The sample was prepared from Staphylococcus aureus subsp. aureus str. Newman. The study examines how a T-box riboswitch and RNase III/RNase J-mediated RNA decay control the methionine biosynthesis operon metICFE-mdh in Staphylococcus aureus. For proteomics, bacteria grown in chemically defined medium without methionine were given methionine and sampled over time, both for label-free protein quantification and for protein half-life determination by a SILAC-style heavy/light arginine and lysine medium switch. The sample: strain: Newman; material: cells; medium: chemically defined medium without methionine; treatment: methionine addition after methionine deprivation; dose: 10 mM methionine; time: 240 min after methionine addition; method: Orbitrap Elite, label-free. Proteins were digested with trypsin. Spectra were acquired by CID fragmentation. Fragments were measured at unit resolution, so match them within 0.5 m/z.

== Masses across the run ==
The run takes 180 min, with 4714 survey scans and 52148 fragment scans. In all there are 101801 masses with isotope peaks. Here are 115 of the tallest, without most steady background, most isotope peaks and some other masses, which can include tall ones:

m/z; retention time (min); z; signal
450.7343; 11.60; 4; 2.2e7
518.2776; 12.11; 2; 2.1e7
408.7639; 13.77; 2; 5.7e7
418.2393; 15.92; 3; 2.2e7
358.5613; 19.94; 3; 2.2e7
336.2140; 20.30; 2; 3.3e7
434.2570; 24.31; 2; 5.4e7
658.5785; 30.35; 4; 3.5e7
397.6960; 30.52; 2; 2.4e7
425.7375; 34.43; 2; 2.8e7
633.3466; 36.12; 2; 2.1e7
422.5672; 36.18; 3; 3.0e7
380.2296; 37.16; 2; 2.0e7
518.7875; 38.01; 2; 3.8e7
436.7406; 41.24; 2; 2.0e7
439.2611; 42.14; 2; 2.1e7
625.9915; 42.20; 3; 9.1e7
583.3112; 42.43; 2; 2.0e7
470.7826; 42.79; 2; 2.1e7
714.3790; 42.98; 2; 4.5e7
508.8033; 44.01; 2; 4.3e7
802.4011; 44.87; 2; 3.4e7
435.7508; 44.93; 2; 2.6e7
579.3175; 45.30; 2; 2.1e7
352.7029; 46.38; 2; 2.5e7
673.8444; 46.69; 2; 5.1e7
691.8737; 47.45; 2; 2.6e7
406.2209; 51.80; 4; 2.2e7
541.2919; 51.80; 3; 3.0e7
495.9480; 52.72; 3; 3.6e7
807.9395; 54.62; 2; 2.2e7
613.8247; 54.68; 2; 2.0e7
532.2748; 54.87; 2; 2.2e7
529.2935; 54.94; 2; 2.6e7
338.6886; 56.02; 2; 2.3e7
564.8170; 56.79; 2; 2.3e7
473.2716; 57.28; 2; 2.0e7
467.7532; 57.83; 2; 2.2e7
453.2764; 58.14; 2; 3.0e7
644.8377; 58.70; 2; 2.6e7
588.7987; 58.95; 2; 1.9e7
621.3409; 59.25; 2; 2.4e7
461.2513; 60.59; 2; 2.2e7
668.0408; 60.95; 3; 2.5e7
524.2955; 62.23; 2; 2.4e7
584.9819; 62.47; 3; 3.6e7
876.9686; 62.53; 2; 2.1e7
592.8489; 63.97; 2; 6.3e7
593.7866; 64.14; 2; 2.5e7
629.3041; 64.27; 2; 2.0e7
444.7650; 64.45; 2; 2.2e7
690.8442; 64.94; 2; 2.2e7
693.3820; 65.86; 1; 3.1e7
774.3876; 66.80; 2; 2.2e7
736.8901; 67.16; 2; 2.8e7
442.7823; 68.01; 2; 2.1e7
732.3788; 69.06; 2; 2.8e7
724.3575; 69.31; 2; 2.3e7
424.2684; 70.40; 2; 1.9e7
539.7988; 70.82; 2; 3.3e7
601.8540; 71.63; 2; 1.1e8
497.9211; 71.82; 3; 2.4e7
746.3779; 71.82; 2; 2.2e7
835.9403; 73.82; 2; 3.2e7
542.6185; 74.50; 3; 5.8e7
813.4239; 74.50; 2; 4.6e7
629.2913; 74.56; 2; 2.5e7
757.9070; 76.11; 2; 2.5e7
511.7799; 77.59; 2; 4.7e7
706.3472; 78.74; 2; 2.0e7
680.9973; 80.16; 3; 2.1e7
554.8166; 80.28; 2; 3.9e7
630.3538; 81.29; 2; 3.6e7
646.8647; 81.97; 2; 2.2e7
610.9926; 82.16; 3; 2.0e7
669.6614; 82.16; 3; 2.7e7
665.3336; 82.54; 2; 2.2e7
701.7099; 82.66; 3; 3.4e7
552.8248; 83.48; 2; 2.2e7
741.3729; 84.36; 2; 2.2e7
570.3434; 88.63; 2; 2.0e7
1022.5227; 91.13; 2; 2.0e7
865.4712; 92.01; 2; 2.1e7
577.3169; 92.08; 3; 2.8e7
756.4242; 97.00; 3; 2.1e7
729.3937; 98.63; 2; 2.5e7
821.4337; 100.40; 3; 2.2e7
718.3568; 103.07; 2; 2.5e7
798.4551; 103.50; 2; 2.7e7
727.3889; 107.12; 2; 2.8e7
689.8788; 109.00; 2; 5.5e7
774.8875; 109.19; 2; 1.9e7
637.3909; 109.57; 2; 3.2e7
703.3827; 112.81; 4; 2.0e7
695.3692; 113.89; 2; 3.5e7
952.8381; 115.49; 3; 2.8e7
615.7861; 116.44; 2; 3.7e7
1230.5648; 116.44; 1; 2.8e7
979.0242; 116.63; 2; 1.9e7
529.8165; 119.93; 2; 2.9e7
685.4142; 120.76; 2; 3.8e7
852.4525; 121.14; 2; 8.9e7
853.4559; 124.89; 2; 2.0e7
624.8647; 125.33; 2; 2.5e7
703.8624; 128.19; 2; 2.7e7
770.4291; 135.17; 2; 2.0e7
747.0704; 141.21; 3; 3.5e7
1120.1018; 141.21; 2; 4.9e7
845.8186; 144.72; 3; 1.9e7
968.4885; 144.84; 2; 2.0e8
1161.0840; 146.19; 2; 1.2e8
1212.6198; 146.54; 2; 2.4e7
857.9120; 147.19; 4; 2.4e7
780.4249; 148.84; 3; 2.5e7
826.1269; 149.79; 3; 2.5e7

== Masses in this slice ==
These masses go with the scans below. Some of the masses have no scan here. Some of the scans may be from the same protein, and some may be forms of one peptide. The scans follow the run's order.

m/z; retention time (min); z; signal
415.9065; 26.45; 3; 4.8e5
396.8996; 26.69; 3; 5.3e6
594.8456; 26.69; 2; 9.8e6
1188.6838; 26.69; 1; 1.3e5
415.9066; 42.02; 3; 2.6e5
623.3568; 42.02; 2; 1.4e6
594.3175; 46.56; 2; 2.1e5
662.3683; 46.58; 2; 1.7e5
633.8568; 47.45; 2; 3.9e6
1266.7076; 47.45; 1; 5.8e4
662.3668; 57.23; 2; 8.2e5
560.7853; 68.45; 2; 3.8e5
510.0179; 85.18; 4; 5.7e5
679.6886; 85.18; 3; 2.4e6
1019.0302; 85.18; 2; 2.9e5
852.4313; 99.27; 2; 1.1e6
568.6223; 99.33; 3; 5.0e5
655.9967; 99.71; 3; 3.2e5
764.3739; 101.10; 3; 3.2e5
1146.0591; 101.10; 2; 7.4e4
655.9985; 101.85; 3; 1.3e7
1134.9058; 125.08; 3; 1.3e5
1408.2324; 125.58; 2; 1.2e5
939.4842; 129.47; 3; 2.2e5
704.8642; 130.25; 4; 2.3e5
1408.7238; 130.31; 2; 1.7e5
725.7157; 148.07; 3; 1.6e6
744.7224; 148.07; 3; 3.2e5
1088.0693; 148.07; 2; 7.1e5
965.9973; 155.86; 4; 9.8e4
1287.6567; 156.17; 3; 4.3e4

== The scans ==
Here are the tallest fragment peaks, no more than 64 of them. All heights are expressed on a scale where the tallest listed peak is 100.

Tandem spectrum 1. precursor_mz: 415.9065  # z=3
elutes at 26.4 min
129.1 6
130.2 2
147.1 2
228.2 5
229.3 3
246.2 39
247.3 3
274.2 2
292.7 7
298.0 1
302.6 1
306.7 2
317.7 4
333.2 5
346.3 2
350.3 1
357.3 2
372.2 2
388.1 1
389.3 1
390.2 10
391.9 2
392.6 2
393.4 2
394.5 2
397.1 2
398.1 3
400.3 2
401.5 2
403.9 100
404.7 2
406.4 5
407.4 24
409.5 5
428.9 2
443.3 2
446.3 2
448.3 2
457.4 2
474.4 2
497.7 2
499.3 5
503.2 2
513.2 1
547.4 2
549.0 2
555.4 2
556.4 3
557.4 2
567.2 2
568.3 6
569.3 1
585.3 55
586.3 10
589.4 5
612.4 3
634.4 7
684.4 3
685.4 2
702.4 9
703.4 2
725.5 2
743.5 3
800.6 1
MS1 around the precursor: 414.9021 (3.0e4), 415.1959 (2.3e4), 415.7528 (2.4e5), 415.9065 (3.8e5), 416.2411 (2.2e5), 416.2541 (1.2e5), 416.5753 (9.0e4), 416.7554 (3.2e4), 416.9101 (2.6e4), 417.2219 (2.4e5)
Proposed sequence: (cam)-IKEAISTIGEK (very low) or IK(cam)EAISTIGEK (very low)
Source protein: Elongation factor Ts (tsf, P64054), if the peptide is right
Fragment ions (first sequence):
* 129.1 = y(1)-H2O
* 274.2 = y(5)++
* 306.7 = b(5)++
* 317.7 = y(6)++
* 333.2 = y(3)
* 446.3 = y(4)
* 499.3 = b(4)
* 547.4 = y(5)
* 612.4 = b(5)
* 634.4 = y(6)

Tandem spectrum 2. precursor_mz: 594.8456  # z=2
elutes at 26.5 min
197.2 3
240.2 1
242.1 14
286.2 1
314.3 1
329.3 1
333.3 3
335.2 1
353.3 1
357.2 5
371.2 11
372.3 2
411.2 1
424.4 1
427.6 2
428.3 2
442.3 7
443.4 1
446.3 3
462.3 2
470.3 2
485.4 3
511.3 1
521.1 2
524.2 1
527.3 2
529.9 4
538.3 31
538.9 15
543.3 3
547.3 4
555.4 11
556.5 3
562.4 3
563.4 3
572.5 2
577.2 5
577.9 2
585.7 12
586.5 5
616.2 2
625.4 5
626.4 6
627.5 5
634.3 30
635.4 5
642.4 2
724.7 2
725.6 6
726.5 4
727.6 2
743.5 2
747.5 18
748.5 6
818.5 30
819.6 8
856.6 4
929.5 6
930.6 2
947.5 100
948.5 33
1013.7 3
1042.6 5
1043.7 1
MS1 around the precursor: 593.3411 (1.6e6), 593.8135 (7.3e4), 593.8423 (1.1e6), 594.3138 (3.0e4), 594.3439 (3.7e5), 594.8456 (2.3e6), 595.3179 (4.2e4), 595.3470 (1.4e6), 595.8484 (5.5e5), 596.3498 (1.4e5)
Proposed sequence: IKEAISTIGEK (high)
Source protein: Elongation factor Ts (tsf, P64054)
Fragment ions:
* 242.1 = b(2)
* 333.3 = y(3)
* 371.2 = b(3)
* 372.3 = b(3) iso1
* 442.3 = b(4)
* 443.4 = b(4) iso1
* 446.3 = y(4)
* 538.3 = y(10)++
* 547.3 = y(5)
* 555.4 = b(5)
* 556.5 = b(5) iso1
* 585.7 = p-H2O++
* 625.4 = b(6)-NH3
* 634.3 = y(6)
* 635.4 = y(6) iso1
* 642.4 = b(6)
* 747.5 = y(7)
* 748.5 = y(7) iso1
* 818.5 = y(8)
* 819.6 = y(8) iso1
* 856.6 = b(8)
* 929.5 = y(9)-H2O
* 947.5 = y(9)
* 948.5 = y(9) iso1
* 1042.6 = b(10)
* 1043.7 = b(10) iso1

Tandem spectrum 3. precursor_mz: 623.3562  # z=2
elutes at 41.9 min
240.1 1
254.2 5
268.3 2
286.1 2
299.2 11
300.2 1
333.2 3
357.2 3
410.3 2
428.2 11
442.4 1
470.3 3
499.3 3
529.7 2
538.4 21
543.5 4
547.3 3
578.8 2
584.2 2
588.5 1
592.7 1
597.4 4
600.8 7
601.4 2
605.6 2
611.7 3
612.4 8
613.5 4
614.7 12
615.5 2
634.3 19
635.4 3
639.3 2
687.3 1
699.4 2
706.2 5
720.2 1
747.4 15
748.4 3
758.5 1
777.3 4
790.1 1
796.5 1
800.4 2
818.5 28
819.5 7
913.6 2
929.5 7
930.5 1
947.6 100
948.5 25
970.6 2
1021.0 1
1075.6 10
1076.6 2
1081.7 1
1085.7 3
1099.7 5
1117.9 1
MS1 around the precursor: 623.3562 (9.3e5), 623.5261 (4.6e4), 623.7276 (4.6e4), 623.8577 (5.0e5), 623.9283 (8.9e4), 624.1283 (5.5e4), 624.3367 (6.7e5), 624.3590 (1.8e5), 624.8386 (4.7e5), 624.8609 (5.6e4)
Against scan 2, this peptide measures about 57.02 Da heavier. Shared peaks include scan 2's y(3), y(5), y(6), y(7), y(8), y(9) and y(10)++. Shifted by that mass: that scan's b(2) to 299.2, b(3) to 428.2, b(4) to 499.3, b(5) to 612.4, b(6) to 699.4.
Proposed sequence: (cam)-IKEAISTIGEK (medium)
Source protein: Elongation factor Ts (tsf, P64054), if the peptide is right
Fragment ions:
* 299.2 = b(2)
* 333.2 = y(3)
* 428.2 = b(3)
* 499.3 = b(4)
* 538.4 = y(10)++
* 547.3 = y(5)
* 612.4 = b(5)
* 613.5 = b(5) iso1
* 614.7 = p-H2O++
* 634.3 = y(6)
* 635.4 = y(6) iso1
* 699.4 = b(6)
* 747.4 = y(7)
* 748.4 = y(7) iso1
* 818.5 = y(8)
* 819.5 = y(8) iso1
* 913.6 = b(8)
* 929.5 = y(9)-H2O
* 947.6 = y(9)
* 948.5 = y(9) iso1
* 970.6 = b(9)
* 1075.6 = y(10)
* 1076.6 = y(10) iso1
* 1099.7 = b(10)

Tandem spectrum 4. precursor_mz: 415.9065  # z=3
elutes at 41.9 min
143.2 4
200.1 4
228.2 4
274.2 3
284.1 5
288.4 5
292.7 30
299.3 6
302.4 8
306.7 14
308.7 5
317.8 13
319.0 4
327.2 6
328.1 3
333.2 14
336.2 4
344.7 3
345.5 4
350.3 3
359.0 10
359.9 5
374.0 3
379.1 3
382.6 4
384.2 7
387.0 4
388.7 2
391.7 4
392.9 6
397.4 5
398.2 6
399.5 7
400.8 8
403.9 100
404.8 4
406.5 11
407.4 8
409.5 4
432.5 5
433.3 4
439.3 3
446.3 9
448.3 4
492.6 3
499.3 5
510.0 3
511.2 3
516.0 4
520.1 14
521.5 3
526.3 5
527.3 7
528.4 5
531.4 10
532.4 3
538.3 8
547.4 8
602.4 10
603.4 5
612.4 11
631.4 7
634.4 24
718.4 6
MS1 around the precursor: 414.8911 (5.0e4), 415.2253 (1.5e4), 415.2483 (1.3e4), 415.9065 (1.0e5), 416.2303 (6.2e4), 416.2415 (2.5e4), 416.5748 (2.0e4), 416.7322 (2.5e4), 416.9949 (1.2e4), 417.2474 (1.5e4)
Relative to scan 2, the neutral mass is about 57.02 Da heavier. Shared peaks include scan 2's y(3), y(4), y(5), y(6) and y(10)++. Shifted by that mass: that scan's b(2) to 299.3, b(4) to 499.3, b(5) to 612.4.
Proposed sequence: (cam)-IKEAISTIGEK (medium) or IK(cam)EAISTIGEK (very low)
Source protein: Elongation factor Ts (tsf, P64054), if the peptide is right
Fragment ions (first sequence):
* 143.2 = a(1)
* 274.2 = y(5)++
* 299.3 = b(2)
* 306.7 = b(5)++
* 317.8 = y(6)++
* 333.2 = y(3)
* 400.8 = b(7)++ or y(8)-H2O++
* 446.3 = y(4)
* 499.3 = b(4)
* 538.3 = y(10)++
* 547.4 = y(5)
* 612.4 = b(5)
* 634.4 = y(6)

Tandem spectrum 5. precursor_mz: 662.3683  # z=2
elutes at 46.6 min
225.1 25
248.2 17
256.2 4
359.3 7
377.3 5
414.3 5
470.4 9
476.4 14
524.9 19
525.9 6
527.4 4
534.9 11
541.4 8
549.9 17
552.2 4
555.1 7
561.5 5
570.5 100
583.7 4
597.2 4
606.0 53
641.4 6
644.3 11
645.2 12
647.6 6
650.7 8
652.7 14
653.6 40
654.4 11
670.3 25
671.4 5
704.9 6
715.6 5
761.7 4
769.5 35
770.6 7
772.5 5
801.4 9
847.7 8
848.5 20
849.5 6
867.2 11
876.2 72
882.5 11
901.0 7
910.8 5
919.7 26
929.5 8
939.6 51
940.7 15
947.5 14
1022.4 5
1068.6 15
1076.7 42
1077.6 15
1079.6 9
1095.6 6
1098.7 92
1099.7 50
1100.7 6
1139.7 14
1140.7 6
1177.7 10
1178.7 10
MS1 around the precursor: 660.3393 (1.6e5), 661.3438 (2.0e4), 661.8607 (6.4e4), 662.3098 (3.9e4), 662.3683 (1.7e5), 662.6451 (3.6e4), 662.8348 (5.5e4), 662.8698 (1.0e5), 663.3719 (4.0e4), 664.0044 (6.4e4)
Proposed sequence: IAAEGLVH(cam)VETK (fairly high)
Source protein: Elongation factor Ts (tsf, P64054)
Fragment ions:
* 248.2 = y(2)
* 256.2 = b(3)
* 359.3 = y(3)-H2O
* 377.3 = y(3)
* 414.3 = a(5)
* 470.4 = y(8)++
* 476.4 = y(4)
* 527.4 = a(6)
* 534.9 = y(9)++
* 570.5 = y(10)++
* 606.0 = y(11)++
* 653.6 = p-H2O++
* 670.3 = y(5)
* 671.4 = y(5) iso1
* 769.5 = y(6)
* 770.6 = y(6) iso1
* 848.5 = b(8)
* 849.5 = b(8) iso1
* 882.5 = y(7)
* 929.5 = b(9)-H2O
* 939.6 = y(8)
* 940.7 = y(8) iso1
* 947.5 = b(9)
* 1068.6 = y(9)
* 1076.7 = b(10)
* 1077.6 = b(10) iso1
* 1139.7 = y(10)
* 1140.7 = y(10) iso1
* 1177.7 = b(11)

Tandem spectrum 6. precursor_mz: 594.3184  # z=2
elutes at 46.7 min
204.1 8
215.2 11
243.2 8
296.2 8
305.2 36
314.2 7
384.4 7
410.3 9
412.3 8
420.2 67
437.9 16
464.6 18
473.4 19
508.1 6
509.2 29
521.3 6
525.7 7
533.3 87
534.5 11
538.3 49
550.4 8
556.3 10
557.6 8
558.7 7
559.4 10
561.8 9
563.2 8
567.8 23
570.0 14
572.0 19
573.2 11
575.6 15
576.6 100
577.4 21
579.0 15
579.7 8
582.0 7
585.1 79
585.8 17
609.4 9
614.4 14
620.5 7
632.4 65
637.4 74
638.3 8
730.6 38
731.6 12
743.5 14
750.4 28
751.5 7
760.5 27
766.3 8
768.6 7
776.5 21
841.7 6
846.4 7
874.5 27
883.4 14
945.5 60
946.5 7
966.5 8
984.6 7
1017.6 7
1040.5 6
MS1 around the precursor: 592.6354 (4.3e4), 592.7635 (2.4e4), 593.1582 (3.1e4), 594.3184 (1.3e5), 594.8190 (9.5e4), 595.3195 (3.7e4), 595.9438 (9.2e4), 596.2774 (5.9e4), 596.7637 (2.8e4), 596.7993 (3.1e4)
Proposed sequence: unassigned

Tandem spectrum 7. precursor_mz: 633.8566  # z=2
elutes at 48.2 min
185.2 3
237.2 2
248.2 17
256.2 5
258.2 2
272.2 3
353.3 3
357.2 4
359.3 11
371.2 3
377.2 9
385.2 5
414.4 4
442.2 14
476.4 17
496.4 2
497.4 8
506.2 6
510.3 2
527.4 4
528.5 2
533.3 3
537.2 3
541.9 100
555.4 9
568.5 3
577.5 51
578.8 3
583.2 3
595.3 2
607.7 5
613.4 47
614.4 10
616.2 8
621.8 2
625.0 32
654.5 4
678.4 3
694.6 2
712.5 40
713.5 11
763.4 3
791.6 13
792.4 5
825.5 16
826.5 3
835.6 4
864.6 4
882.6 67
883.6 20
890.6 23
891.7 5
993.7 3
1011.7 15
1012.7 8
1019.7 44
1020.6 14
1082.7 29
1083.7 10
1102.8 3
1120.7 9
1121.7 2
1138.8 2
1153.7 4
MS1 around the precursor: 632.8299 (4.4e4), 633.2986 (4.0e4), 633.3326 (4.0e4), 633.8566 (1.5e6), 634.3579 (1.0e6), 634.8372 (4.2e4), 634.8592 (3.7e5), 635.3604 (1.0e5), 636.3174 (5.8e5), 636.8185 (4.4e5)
Compared with scan 5, this peptide measures about 57.02 Da lighter. Shared peaks include that scan's b(3), y(2), y(3) and y(4). Moved by the same mass: scan 5's b(8) to 791.6, b(9) to 890.6, b(10) to 1019.7, b(11) to 1120.7, y(5) to 613.4.
Proposed sequence: IAAEGLVHVETK (high)
Source protein: Elongation factor Ts (tsf, P64054)
Fragment ions:
* 185.2 = b(2)
* 248.2 = y(2)
* 256.2 = b(3)
* 359.3 = y(3)-H2O
* 377.2 = y(3)
* 385.2 = b(4)
* 414.4 = a(5)
* 442.2 = b(5) or y(8)++
* 476.4 = y(4)
* 527.4 = a(6)
* 541.9 = y(10)++
* 555.4 = b(6)
* 577.5 = y(11)++
* 595.3 = y(5)-H2O
* 613.4 = y(5)
* 614.4 = y(5) iso1
* 625.0 = p-H2O++
* 654.5 = b(7)
* 712.5 = y(6)
* 713.5 = y(6) iso1
* 791.6 = b(8)
* 825.5 = y(7)
* 826.5 = y(7) iso1
* 864.6 = y(8)-H2O
* 882.6 = y(8)
* 883.6 = y(8) iso1
* 890.6 = b(9)
* 891.7 = b(9) iso1
* 1011.7 = y(9)
* 1012.7 = y(9) iso1
* 1019.7 = b(10)
* 1020.6 = b(10) iso1
* 1082.7 = y(10)
* 1083.7 = y(10) iso1
* 1120.7 = b(11)
* 1121.7 = b(11) iso1
* 1153.7 = y(11)

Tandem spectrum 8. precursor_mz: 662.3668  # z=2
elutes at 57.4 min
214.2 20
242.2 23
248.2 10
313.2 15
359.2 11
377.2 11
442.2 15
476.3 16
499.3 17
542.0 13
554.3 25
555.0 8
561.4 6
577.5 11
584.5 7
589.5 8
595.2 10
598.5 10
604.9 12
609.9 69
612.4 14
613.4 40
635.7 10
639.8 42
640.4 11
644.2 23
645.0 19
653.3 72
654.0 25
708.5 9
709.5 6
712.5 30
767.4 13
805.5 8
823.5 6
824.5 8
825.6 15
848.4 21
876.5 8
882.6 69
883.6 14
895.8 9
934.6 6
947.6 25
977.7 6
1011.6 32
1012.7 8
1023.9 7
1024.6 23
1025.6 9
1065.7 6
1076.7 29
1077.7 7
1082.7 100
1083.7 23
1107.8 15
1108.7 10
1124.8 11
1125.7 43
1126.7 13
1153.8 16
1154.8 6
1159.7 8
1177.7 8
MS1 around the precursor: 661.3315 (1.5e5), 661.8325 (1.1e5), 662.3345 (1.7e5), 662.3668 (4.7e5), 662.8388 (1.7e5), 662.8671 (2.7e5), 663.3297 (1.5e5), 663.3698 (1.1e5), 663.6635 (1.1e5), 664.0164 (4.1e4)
Same precursor as scan 5, but 11 min later. A modification may sit on another residue here, which would move the fragments between the two sites. Recurring here: scan 5's b(8), b(9), b(10), b(11), y(2), y(3) and y(4).
Proposed sequence: (cam)-IAAEGLVHVETK (fairly high)
Source protein: Elongation factor Ts (tsf, P64054)
Fragment ions:
* 214.2 = a(2)
* 242.2 = b(2)
* 248.2 = y(2)
* 313.2 = b(3)
* 377.2 = y(3)
* 442.2 = b(4) or y(8)++
* 476.3 = y(4)
* 499.3 = b(5)
* 542.0 = y(10)++
* 577.5 = y(11)++
* 584.5 = a(6)
* 589.5 = b(11)++
* 612.4 = b(6)
* 613.4 = y(5)
* 653.3 = p-H2O++
* 712.5 = y(6)
* 825.6 = y(7)
* 848.4 = b(8)
* 882.6 = y(8)
* 883.6 = y(8) iso1
* 947.6 = b(9)
* 1011.6 = y(9)
* 1012.7 = y(9) iso1
* 1065.7 = y(10)-NH3
* 1076.7 = b(10)
* 1077.7 = b(10) iso1
* 1082.7 = y(10)
* 1083.7 = y(10) iso1
* 1153.8 = y(11)
* 1154.8 = y(11) iso1
* 1159.7 = b(11)-H2O
* 1177.7 = b(11)

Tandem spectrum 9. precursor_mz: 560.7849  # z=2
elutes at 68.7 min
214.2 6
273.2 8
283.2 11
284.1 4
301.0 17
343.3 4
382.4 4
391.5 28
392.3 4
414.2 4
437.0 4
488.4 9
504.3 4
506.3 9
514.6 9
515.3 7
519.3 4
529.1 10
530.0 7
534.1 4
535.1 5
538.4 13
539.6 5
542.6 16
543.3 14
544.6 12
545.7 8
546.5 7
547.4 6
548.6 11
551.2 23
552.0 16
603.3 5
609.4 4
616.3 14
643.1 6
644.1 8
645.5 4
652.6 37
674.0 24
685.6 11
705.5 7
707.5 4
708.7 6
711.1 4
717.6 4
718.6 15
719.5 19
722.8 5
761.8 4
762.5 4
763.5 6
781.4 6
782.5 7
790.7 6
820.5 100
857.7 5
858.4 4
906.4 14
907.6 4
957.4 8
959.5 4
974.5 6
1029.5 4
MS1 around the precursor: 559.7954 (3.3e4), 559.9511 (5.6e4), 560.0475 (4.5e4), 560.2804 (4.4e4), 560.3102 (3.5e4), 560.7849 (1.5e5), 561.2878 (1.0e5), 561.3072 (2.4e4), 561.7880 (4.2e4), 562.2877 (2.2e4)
Proposed sequence: NE(cam)GFQELVK (low) or (cam)-NEGFQELVK (very low)
Source protein: Elongation factor Ts (tsf, P64054), if the peptide is right
Fragment ions (first sequence):
* 273.2 = a(2)
* 283.2 = b(2)-H2O
* 301.0 = b(2)
* 488.4 = y(4)
* 616.3 = y(5)
* 763.5 = y(6)
* 820.5 = y(7)
* 957.4 = b(8)-NH3
* 974.5 = b(8)

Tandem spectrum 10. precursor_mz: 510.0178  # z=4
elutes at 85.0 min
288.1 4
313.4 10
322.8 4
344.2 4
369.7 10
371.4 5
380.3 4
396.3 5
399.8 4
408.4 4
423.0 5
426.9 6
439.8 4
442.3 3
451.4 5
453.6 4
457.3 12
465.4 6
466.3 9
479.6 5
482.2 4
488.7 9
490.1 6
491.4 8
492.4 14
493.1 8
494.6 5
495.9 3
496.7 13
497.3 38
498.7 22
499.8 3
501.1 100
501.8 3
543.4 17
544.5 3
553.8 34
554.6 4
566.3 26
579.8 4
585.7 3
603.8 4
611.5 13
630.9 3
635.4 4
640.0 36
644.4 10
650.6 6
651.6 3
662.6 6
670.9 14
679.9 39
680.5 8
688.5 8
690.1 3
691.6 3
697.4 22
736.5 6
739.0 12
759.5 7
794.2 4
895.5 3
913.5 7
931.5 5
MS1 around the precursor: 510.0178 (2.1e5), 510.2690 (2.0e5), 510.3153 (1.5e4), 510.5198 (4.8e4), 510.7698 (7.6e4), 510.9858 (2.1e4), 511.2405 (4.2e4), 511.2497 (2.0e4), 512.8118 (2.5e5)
Proposed sequence: KALTETDGDIDKAIDYLR (high)
Source protein: Elongation factor Ts (tsf, P64054)
Fragment ions:
* 313.4 = b(3)
* 369.7 = y(9)+++
* 396.3 = b(4)-H2O
* 451.4 = y(3)
* 457.3 = b(9)-H2O++
* 466.3 = b(9)++
* 491.4 = b(14)+++
* 497.3 = y(8)++
* 543.4 = b(5)
* 544.5 = b(5) iso1
* 553.8 = y(9)++
* 566.3 = y(4)
* 611.5 = y(10)++
* 640.0 = y(11)++
* 644.4 = b(6) or b(12)++
* 670.9 = b(13)-H2O++
* 679.9 = b(13)++
* 697.4 = y(12)++
* 736.5 = b(14)++
* 739.0 = y(13)-H2O++
* 759.5 = b(7)
* 931.5 = b(9)

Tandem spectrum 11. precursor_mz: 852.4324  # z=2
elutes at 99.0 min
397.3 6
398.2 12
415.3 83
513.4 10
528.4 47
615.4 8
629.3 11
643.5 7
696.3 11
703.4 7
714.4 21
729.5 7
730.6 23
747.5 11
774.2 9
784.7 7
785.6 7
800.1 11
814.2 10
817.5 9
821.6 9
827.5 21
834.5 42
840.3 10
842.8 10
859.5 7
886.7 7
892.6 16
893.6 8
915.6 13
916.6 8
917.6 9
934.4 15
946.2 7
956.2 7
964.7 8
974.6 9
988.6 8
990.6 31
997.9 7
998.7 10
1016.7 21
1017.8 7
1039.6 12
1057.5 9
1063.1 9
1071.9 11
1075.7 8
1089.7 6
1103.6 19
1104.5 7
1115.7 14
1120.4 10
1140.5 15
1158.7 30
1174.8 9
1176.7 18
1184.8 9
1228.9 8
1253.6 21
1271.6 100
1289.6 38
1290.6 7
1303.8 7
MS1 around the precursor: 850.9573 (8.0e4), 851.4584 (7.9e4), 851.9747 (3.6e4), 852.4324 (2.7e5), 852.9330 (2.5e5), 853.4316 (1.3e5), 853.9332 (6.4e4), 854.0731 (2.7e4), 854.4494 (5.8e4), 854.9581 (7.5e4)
Proposed sequence: AETVEALMETTLPNGK (high)
Source protein: Elongation factor Ts (tsf, P64054)
Fragment ions:
* 397.3 = y(4)-H2O
* 398.2 = y(4)-NH3
* 415.3 = y(4)
* 528.4 = y(5)
* 629.3 = y(6)
* 643.5 = y(12)-H2O++
* 696.3 = b(7)-H2O
* 714.4 = b(7)
* 730.6 = y(7)
* 827.5 = b(8)-H2O
* 859.5 = y(8)
* 974.6 = b(9)
* 990.6 = y(9)
* 1057.5 = b(10)-H2O
* 1075.7 = b(10)
* 1103.6 = y(10)
* 1104.5 = y(10) iso1
* 1174.8 = y(11)
* 1176.7 = b(11)
* 1271.6 = b(12)-H2O
* 1289.6 = b(12)
* 1290.6 = b(12) iso1
* 1303.8 = y(12)

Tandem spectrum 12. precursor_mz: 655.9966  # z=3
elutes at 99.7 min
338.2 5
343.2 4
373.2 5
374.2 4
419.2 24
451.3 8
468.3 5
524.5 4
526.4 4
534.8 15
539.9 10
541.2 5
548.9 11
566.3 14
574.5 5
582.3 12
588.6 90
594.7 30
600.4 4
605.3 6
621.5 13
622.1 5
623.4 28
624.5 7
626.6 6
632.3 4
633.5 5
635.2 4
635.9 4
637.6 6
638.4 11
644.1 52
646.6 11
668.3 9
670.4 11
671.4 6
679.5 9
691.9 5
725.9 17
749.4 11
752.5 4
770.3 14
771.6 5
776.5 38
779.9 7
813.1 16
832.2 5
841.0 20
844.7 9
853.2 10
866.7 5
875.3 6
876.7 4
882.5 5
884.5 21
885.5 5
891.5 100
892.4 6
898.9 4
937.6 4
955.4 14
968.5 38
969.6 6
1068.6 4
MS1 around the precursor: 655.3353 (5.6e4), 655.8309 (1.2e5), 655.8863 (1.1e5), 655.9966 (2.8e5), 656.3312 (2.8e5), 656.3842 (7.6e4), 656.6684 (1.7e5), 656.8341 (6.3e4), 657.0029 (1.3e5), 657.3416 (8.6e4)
Relative to scan 10, this peptide measures about 71.07 Da lighter. The peaks in common include scan 10's y(3) and y(4). Shifted by that mass, divided by the ion's charge: scan 10's b(13)++ to 644.1 (b(12)++ here).
Proposed sequence: ALTETDGDIDK(cam)AIDYLR (low) or ALTETDGDIDKAID(cam)YLR (very low)
Source protein: Elongation factor Ts (tsf, P64054), if the peptide is right
Fragment ions (first sequence):
* 451.3 = y(3)
* 566.3 = y(4)
* 582.3 = y(9)++
* 594.7 = y(15)+++
* 644.1 = b(12)++
* 668.3 = y(11)++
* 670.4 = b(7)-H2O
* 671.4 = b(7)-H2O iso1
* 679.5 = y(5)
* 725.9 = y(12)++
* 749.4 = b(14)-H2O++
* 776.5 = y(13)++
* 841.0 = y(14)++
* 891.5 = y(15)++

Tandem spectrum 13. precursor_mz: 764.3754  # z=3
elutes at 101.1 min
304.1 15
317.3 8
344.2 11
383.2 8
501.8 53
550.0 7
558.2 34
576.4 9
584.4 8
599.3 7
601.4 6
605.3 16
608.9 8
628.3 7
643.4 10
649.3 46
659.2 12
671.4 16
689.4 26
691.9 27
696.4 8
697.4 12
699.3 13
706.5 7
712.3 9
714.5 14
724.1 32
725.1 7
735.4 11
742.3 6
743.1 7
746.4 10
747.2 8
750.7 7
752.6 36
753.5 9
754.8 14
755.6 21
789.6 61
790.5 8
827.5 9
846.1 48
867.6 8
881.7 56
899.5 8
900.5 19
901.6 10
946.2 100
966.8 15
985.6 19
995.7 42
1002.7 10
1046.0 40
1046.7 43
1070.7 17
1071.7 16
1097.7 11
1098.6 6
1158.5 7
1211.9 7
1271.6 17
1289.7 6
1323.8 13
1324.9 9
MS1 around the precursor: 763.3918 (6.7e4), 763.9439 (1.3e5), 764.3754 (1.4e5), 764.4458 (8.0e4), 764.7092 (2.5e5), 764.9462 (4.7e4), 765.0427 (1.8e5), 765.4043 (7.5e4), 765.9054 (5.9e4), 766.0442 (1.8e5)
Relative to scan 11, this peptide measures about 587.25 Da heavier. Recurring here: that scan's b(7) and b(12). Moved by the same mass: that scan's y(4) to 1002.7 (y(9) here).
Proposed sequence: AETVEALMETTLPN(deam)GKSVDER (fairly high)
Source protein: Elongation factor Ts (tsf, P64054)
Fragment ions:
* 304.1 = y(2)
* 383.2 = b(4)-H2O
* 501.8 = y(9)++
* 558.2 = y(10)++
* 601.4 = b(6)
* 605.3 = y(5)
* 608.9 = y(11)++
* 659.2 = y(12)++
* 696.4 = b(7)-H2O
* 714.5 = b(7)
* 724.1 = y(13)++
* 742.3 = b(14)-H2O++
* 789.6 = y(14)++
* 827.5 = b(8)-H2O
* 846.1 = y(15)++
* 881.7 = y(16)++
* 946.2 = y(17)++
* 995.7 = y(18)++
* 1002.7 = y(9)
* 1046.0 = y(19)++
* 1158.5 = b(11)-H2O
* 1271.6 = b(12)-H2O
* 1289.7 = b(12)

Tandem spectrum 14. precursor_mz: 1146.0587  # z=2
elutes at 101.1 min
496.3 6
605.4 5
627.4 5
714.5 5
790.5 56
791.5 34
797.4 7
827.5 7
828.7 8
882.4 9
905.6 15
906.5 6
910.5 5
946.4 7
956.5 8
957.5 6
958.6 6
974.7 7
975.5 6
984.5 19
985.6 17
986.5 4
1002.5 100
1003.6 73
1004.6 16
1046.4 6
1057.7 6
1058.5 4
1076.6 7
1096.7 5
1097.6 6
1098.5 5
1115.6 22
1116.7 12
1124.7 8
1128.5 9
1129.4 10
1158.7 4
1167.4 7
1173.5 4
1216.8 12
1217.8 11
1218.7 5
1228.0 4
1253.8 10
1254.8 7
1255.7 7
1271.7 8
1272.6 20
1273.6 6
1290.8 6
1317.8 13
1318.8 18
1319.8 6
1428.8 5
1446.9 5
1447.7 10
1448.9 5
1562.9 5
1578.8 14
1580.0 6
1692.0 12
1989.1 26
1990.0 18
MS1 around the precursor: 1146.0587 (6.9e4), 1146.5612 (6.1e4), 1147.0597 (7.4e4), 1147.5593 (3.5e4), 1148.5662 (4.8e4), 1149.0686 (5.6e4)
The same neutral mass as scan 13, in a different charge state and at about the same time. Shared peaks include scan 13's b(7), y(5) and y(9).
Proposed sequence: AETVEALMETTLPN(deam)GKSVDER (fairly high)
Source protein: Elongation factor Ts (tsf, P64054)
Fragment ions:
* 605.4 = y(5)
* 714.5 = b(7)
* 790.5 = y(7)
* 791.5 = y(7) iso1
* 827.5 = b(8)-H2O
* 905.6 = y(8)
* 906.5 = y(8) iso1
* 956.5 = b(9)-H2O
* 974.7 = b(9)
* 984.5 = y(9)-H2O
* 1002.5 = y(9)
* 1003.6 = y(9) iso1
* 1057.7 = b(10)-H2O
* 1097.6 = y(10)-H2O
* 1115.6 = y(10)
* 1116.7 = y(10) iso1
* 1158.7 = b(11)-H2O
* 1216.8 = y(11)
* 1217.8 = y(11) iso1
* 1271.7 = b(12)-H2O
* 1272.6 = b(12)-NH3
* 1273.6 = b(12)-NH3 iso1
* 1317.8 = y(12)
* 1428.8 = y(13)-H2O
* 1990.0 = y(18)

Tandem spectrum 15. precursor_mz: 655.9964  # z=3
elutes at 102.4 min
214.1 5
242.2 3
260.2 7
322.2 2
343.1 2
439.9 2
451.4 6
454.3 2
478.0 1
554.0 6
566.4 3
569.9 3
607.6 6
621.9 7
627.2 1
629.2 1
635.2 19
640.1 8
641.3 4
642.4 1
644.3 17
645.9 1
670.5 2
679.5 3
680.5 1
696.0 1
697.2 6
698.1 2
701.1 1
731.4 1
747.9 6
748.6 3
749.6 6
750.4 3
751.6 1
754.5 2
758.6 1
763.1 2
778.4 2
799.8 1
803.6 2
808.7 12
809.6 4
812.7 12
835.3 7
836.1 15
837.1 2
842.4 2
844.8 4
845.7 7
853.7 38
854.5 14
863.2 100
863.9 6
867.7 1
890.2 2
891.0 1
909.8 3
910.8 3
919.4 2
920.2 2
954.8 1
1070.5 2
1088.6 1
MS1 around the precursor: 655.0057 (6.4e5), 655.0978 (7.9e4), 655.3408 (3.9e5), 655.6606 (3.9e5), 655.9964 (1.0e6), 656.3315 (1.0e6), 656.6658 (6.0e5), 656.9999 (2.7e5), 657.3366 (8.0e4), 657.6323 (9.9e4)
Compared with scan 10, the neutral mass is about 71.07 Da lighter. Recurring here: scan 10's y(3), y(4), y(9)++, y(11)++ and y(12)++. Shifted by that mass, divided by the ion's charge: scan 10's b(3) to 242.2 (b(2) here), b(13)++ to 644.3 (b(12)++ here).
Proposed sequence: (cam)-ALTETDGDIDKAIDYLR (fairly high)
Source protein: Elongation factor Ts (tsf, P64054)
Fragment ions:
* 214.1 = a(2)
* 242.2 = b(2)
* 451.4 = y(3)
* 554.0 = y(9)++
* 566.4 = y(4)
* 635.2 = b(12)-H2O++
* 640.1 = y(11)++
* 644.3 = b(12)++
* 679.5 = y(5)
* 680.5 = y(5) iso1
* 697.2 = y(12)++
* 747.9 = y(13)++
* 812.7 = y(14)++
* 842.4 = b(8)-H2O
* 863.2 = y(15)++

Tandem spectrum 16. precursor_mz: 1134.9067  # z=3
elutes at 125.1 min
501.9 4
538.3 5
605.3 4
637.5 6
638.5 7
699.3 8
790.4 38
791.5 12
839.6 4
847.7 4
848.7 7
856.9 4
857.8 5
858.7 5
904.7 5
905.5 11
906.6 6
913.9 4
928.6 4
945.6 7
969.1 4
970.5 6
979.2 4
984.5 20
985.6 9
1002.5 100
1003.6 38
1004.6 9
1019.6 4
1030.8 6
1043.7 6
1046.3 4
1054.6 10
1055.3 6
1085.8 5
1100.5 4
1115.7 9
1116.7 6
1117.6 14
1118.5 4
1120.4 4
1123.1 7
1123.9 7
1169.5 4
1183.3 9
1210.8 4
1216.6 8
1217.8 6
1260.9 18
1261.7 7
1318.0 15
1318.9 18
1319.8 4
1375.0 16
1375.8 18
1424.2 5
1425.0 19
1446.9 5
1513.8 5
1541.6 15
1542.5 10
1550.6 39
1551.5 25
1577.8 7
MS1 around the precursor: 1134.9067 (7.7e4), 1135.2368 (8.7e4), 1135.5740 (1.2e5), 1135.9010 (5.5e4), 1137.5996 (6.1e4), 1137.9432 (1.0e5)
Against scan 13, this peptide measures about 1111.59 Da heavier. Shared peaks include that scan's y(5), y(9), y(9)++ and y(19)++.
Proposed sequence: EIANQVLDTKAETVEALMETTLPN(deam)GKSVDER (fairly high)
Source protein: Elongation factor Ts (tsf, P64054)
Fragment ions:
* 501.9 = y(9)++
* 538.3 = b(5)-H2O
* 605.3 = y(5)
* 637.5 = b(6)-H2O
* 638.5 = b(6)-NH3
* 790.4 = y(7)
* 791.5 = y(7) iso1
* 905.5 = y(8)
* 906.6 = y(8) iso1
* 979.2 = b(18)++
* 984.5 = b(9)
* 1002.5 = y(9)
* 1003.6 = y(9) iso1
* 1043.7 = b(19)++
* 1046.3 = y(19)++
* 1054.6 = y(29)+++
* 1115.7 = y(10)
* 1116.7 = y(10) iso1
* 1216.6 = y(11)
* 1260.9 = y(23)++
* 1318.0 = y(24)++ or y(12)
* 1375.0 = y(25)++
* 1424.2 = y(26)++
* 1541.6 = b(29)-H2O++
* 1550.6 = b(29)++
* 1577.8 = y(14)

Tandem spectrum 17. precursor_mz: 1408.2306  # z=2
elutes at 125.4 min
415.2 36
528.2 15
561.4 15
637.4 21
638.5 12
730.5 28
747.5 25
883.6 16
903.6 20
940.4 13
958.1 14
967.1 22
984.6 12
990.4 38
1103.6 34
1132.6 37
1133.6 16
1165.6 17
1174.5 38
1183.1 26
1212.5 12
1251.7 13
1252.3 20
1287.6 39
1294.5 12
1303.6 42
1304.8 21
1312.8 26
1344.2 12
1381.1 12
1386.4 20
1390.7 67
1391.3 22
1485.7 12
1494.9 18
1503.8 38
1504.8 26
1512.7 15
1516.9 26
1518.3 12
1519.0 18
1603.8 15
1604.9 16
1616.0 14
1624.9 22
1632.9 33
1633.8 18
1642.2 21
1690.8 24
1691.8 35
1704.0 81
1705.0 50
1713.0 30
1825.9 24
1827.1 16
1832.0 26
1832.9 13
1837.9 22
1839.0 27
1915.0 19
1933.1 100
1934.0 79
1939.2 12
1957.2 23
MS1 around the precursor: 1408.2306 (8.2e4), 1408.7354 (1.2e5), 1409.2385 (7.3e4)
Relative to scan 11, the neutral mass is about 1111.60 Da heavier. Recurring here: that scan's y(4), y(7), y(9), y(10), y(11) and y(12). Moved by the same mass: scan 11's b(7) to 1825.9 (b(17) here).
Proposed sequence: EIANQVLDTKAETVEALMETTLPNGK (high)
Source protein: Elongation factor Ts (tsf, P64054)
Fragment ions:
* 415.2 = y(4)
* 528.2 = y(5) or a(5)
* 637.4 = b(6)-H2O
* 730.5 = y(7)
* 883.6 = b(8)
* 958.1 = y(18)-H2O++
* 967.1 = y(18)++
* 984.6 = b(9)
* 990.4 = y(9)
* 1103.6 = y(10)
* 1165.6 = b(11)-H2O
* 1174.5 = y(11)
* 1251.7 = y(23)++
* 1287.6 = y(24)++
* 1303.6 = y(12)
* 1304.8 = y(12) iso1
* 1312.8 = b(12)
* 1485.7 = y(14)-H2O
* 1494.9 = b(14)-H2O
* 1503.8 = y(14)
* 1504.8 = y(14) iso1
* 1624.9 = b(15)-NH3
* 1632.9 = y(15)
* 1633.8 = y(15) iso1
* 1704.0 = y(16)
* 1705.0 = y(16) iso1
* 1713.0 = b(16)
* 1825.9 = b(17)
* 1827.1 = b(17) iso1
* 1832.0 = y(17)
* 1832.9 = y(17) iso1
* 1915.0 = y(18)-H2O
* 1933.1 = y(18)
* 1934.0 = y(18) iso1
* 1957.2 = b(18)

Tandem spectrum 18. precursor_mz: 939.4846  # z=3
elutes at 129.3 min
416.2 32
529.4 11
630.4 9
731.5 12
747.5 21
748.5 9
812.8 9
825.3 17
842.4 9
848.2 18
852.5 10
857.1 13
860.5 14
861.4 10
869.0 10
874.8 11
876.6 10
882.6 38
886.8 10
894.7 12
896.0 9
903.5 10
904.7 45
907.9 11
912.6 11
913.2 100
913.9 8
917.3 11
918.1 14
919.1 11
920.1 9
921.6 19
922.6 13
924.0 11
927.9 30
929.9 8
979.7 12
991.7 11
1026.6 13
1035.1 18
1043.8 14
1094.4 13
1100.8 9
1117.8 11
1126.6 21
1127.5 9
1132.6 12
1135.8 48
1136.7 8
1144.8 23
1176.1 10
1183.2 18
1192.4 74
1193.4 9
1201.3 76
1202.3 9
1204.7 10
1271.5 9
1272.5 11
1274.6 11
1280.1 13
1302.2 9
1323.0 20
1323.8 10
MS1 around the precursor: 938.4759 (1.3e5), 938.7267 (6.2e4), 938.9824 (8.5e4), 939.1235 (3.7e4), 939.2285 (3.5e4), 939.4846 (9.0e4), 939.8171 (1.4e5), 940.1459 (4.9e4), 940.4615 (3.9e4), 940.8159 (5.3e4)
Proposed sequence: EIANQVLDTKAETVEALMETTLPN(deam)GK (very low)
Source protein: Elongation factor Ts (tsf, P64054), if the peptide is right
Fragment ions:
* 416.2 = y(4)
* 529.4 = y(5)
* 630.4 = y(6)
* 731.5 = y(7)
* 842.4 = y(8)-H2O
* 857.1 = b(16)++
* 860.5 = y(8)
* 904.7 = b(17)-H2O++
* 913.2 = b(17)++
* 917.3 = y(17)++
* 991.7 = y(9)
* 1043.8 = b(19)++
* 1135.8 = b(21)-H2O++
* 1144.8 = b(21)++
* 1201.3 = b(22)++

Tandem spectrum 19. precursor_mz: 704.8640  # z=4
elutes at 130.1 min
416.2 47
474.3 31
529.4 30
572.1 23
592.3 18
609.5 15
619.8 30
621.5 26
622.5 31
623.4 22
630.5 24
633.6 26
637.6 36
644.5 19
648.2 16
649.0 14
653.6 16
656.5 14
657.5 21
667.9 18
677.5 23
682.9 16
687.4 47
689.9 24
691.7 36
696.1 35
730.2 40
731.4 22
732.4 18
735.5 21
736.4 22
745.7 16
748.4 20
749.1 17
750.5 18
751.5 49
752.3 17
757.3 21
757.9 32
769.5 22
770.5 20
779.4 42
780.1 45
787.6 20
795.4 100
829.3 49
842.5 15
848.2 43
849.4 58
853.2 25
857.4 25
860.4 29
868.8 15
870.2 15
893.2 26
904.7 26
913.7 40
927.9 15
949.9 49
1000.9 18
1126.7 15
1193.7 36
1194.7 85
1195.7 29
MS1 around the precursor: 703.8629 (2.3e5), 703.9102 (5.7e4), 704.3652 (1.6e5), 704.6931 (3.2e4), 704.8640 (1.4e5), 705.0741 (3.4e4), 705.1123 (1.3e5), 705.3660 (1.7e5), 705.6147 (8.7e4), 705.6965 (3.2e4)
Relative to scan 16, the neutral mass is about 586.27 Da lighter. Shifted by that mass: that scan's y(9) to 416.2 (y(4) here), y(10) to 529.4 (y(5) here), y(11) to 630.5 (y(6) here).
Proposed sequence: EIANQVLDTKAETVEALMETTLPN(deam)GK (fairly high)
Source protein: Elongation factor Ts (tsf, P64054)
Fragment ions:
* 416.2 = y(4)
* 529.4 = y(5)
* 592.3 = b(11)++
* 630.5 = y(6)
* 731.4 = y(7)
* 750.5 = b(7)-H2O
* 757.3 = b(14)++
* 842.5 = y(8)-H2O
* 853.2 = y(16)++
* 860.4 = y(8)
* 913.7 = b(17)++

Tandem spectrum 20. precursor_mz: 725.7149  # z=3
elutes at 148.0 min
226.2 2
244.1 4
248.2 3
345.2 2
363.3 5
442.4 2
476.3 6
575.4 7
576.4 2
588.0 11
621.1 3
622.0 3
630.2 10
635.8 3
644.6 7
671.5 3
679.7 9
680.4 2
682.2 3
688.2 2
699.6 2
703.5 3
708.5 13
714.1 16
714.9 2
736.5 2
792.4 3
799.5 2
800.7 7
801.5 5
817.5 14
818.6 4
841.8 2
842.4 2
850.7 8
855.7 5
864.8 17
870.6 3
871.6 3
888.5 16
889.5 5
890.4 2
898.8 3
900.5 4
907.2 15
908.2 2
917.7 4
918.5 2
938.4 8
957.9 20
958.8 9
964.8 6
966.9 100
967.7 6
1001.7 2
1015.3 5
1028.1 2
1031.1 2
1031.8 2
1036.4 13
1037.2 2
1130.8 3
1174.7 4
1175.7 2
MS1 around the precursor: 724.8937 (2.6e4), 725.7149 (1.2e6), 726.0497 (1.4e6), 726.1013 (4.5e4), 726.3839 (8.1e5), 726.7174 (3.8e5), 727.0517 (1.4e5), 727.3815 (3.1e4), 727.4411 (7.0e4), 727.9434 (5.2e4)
Proposed sequence: NEGFQELVKEIANQVLDTK (high)
Source protein: Elongation factor Ts (tsf, P64054)
Fragment ions:
* 226.2 = b(2)-H2O
* 244.1 = b(2)
* 248.2 = y(2)
* 345.2 = y(3)-H2O
* 363.3 = y(3)
* 476.3 = y(4)
* 575.4 = y(5)
* 588.0 = b(10)++
* 630.2 = y(11)++
* 679.7 = y(12)++
* 703.5 = y(6)
* 799.5 = y(7)-H2O
* 800.7 = y(14)++
* 817.5 = y(7)
* 818.6 = y(7) iso1
* 850.7 = b(15)++
* 864.8 = y(15)++
* 870.6 = y(8)-H2O
* 888.5 = y(8)
* 900.5 = b(8)-NH3
* 907.2 = b(16)++
* 938.4 = y(16)++
* 957.9 = y(17)-H2O++
* 964.8 = b(17)++
* 966.9 = y(17)++
* 1001.7 = y(9)
* 1015.3 = b(18)++
* 1031.1 = y(18)++
* 1130.8 = y(10)
* 1174.7 = b(10)
* 1175.7 = b(10) iso1

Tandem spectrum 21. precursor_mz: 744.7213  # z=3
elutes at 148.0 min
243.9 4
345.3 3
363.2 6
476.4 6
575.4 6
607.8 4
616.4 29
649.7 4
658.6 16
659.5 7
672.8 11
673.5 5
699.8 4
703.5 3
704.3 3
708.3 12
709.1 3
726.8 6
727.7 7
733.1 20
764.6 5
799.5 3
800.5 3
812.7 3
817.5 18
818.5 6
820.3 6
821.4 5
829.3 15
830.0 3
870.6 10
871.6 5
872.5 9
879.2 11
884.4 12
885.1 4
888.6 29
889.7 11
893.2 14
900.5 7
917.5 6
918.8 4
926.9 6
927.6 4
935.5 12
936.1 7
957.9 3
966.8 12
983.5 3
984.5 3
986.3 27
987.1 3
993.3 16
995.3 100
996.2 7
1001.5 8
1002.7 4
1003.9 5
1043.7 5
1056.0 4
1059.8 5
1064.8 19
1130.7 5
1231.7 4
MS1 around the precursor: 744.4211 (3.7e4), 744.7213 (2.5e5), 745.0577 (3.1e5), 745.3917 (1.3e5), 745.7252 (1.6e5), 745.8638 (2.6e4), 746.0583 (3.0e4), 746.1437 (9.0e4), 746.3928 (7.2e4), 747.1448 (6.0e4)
Compared with scan 20, the neutral mass is about 57.02 Da heavier. Recurring here: that scan's y(3), y(4), y(5), y(6), y(7), y(8), y(9) and y(10). Moved by the same mass, divided by the ion's charge: scan 20's b(10) to 1231.7, b(10)++ to 616.4, b(15)++ to 879.2, b(16)++ to 935.5, b(17)++ to 993.3.
Proposed sequence: NEGFQELVK(cam)EIANQVLDTK (medium) or NEGFQELVKE(cam)IANQVLDTK (very low)
Source protein: Elongation factor Ts (tsf, P64054)
Fragment ions (first sequence):
* 345.3 = y(3)-H2O
* 363.2 = y(3)
* 476.4 = y(4)
* 575.4 = y(5)
* 616.4 = b(10)++
* 658.6 = y(11)++
* 672.8 = b(11)++
* 703.5 = y(6)
* 708.3 = y(12)++ or b(12)++
* 764.6 = y(13)++
* 799.5 = y(7)-H2O
* 817.5 = y(7)
* 829.3 = y(14)++
* 879.2 = b(15)++
* 888.6 = y(8)
* 889.7 = y(8) iso1
* 893.2 = y(15)++
* 900.5 = b(8)-NH3
* 917.5 = b(8)
* 935.5 = b(16)++
* 966.8 = y(16)++
* 986.3 = y(17)-H2O++
* 993.3 = b(17)++
* 995.3 = y(17)++
* 1001.5 = y(9)
* 1002.7 = y(9) iso1
* 1043.7 = b(18)++
* 1059.8 = y(18)++
* 1130.7 = y(10)
* 1231.7 = b(10)

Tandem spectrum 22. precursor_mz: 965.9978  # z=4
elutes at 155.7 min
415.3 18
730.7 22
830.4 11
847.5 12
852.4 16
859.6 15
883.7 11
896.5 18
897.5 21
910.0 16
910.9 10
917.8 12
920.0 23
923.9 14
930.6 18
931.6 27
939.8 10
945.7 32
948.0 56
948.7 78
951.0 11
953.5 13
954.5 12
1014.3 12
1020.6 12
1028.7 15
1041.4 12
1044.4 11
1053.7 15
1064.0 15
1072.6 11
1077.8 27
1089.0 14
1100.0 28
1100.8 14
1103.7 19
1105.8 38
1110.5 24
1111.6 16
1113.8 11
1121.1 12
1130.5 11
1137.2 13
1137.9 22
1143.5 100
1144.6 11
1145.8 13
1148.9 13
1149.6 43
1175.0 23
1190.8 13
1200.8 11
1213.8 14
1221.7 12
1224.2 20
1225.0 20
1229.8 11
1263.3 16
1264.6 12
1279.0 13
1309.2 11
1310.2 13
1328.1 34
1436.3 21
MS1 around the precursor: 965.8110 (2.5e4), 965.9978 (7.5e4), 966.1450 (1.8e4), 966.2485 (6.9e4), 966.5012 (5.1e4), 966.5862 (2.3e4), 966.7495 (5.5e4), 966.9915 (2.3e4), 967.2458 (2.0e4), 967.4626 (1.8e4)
Proposed sequence: NEGFQELVKEIANQVLDTKAETVEALMETTLPNGK selected as M+1 (fairly high)
Source protein: Elongation factor Ts (tsf, P64054)
Fragment ions:
* 415.3 = y(4)
* 730.7 = y(7)
* 859.6 = y(8)
* 896.5 = y(25)+++ or b(24)+++
* 917.8 = b(8)
* 1028.7 = b(9)-NH3
* 1103.7 = y(10)
* 1149.6 = b(31)+++
* 1175.0 = y(11) or b(10)
* 1229.8 = b(22)++

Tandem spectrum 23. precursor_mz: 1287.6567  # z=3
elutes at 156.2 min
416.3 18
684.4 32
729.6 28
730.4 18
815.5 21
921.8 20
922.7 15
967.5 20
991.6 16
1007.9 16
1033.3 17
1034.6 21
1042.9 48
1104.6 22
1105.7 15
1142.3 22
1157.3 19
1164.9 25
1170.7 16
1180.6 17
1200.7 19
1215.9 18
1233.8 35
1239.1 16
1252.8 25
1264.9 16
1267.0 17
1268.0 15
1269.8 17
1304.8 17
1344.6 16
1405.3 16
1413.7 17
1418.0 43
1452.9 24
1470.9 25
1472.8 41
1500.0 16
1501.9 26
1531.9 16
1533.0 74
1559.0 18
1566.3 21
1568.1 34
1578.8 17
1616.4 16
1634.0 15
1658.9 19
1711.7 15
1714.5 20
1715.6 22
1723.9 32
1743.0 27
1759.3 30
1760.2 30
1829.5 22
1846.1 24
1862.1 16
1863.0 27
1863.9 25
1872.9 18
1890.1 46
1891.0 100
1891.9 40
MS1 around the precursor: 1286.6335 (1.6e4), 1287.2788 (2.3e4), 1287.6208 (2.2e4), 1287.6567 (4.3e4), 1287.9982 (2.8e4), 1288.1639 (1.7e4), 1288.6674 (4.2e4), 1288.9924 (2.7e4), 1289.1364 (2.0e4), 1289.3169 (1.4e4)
Proposed sequence: NEGFQELVKEIANQVLDTKAETVEALMETTLPN(deam)GK (low)
Source protein: Elongation factor Ts (tsf, P64054), if the peptide is right
Fragment ions:
* 416.3 = y(4)
* 967.5 = y(18)++
* 991.6 = y(9)
* 1104.6 = y(10)
* 1105.7 = y(10) iso1
* 1239.1 = b(34)+++
* 1304.8 = y(12)
* 1344.6 = y(25)++
* 1472.8 = b(13) or y(27)++
* 1578.8 = y(29)++
* 1616.4 = b(29)++
* 1634.0 = y(15)
* 1714.5 = b(31)-H2O++
* 1829.5 = b(33)++

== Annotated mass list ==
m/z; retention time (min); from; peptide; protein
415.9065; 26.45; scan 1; (cam)-IKEAISTIGEK (only a guess); tsf, if the peptide is right
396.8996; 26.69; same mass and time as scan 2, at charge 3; IKEAISTIGEK; tsf
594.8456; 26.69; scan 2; IKEAISTIGEK; tsf
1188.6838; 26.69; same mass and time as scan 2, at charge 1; IKEAISTIGEK; tsf
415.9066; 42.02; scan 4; (cam)-IKEAISTIGEK (uncertain); tsf, if the peptide is right
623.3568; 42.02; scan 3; (cam)-IKEAISTIGEK (uncertain); tsf, if the peptide is right
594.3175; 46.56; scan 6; unknown; -
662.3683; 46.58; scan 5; IAAEGLVH(cam)VETK; tsf
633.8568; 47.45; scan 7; IAAEGLVHVETK; tsf
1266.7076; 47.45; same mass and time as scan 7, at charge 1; IAAEGLVHVETK; tsf
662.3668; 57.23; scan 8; (cam)-IAAEGLVHVETK; tsf
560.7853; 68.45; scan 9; NE(cam)GFQELVK (only a guess); tsf, if the peptide is right
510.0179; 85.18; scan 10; KALTETDGDIDKAIDYLR; tsf
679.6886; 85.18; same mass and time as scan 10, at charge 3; KALTETDGDIDKAIDYLR; tsf
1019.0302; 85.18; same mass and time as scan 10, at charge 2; KALTETDGDIDKAIDYLR; tsf
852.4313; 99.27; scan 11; AETVEALMETTLPNGK; tsf
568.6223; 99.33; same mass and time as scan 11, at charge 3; AETVEALMETTLPNGK; tsf
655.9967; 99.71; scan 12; ALTETDGDIDK(cam)AIDYLR (uncertain); tsf, if the peptide is right
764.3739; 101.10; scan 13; AETVEALMETTLPN(deam)GKSVDER; tsf
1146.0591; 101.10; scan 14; AETVEALMETTLPN(deam)GKSVDER; tsf
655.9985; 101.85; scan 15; (cam)-ALTETDGDIDKAIDYLR; tsf
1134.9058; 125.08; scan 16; EIANQVLDTKAETVEALMETTLPN(deam)GKSVDER; tsf
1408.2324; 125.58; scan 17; EIANQVLDTKAETVEALMETTLPNGK; tsf
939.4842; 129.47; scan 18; EIANQVLDTKAETVEALMETTLPN(deam)GK (only a guess); tsf, if the peptide is right
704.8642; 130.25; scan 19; EIANQVLDTKAETVEALMETTLPN(deam)GK; tsf
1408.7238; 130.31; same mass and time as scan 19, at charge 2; EIANQVLDTKAETVEALMETTLPN(deam)GK; tsf
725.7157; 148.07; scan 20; NEGFQELVKEIANQVLDTK; tsf
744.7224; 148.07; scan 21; NEGFQELVK(cam)EIANQVLDTK (site uncertain); tsf
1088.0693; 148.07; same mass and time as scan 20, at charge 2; NEGFQELVKEIANQVLDTK; tsf
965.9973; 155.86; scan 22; NEGFQELVKEIANQVLDTKAETVEALMETTLPNGK selected as M+1; tsf
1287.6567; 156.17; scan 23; NEGFQELVKEIANQVLDTKAETVEALMETTLPN(deam)GK (uncertain); tsf, if the peptide is right

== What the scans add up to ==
- Scans 2, 5, 7, 8, 10, 11, 13, 14, 15, 16, 17, 19, 20, 21 and 22: 10 peptides of Elongation factor Ts (tsf, P64054). These scans cover residues 25-42, 56-67 and 86-136 of its 293 residues. Scans 1, 3, 4, 9, 12, 18 and 23 may belong here too.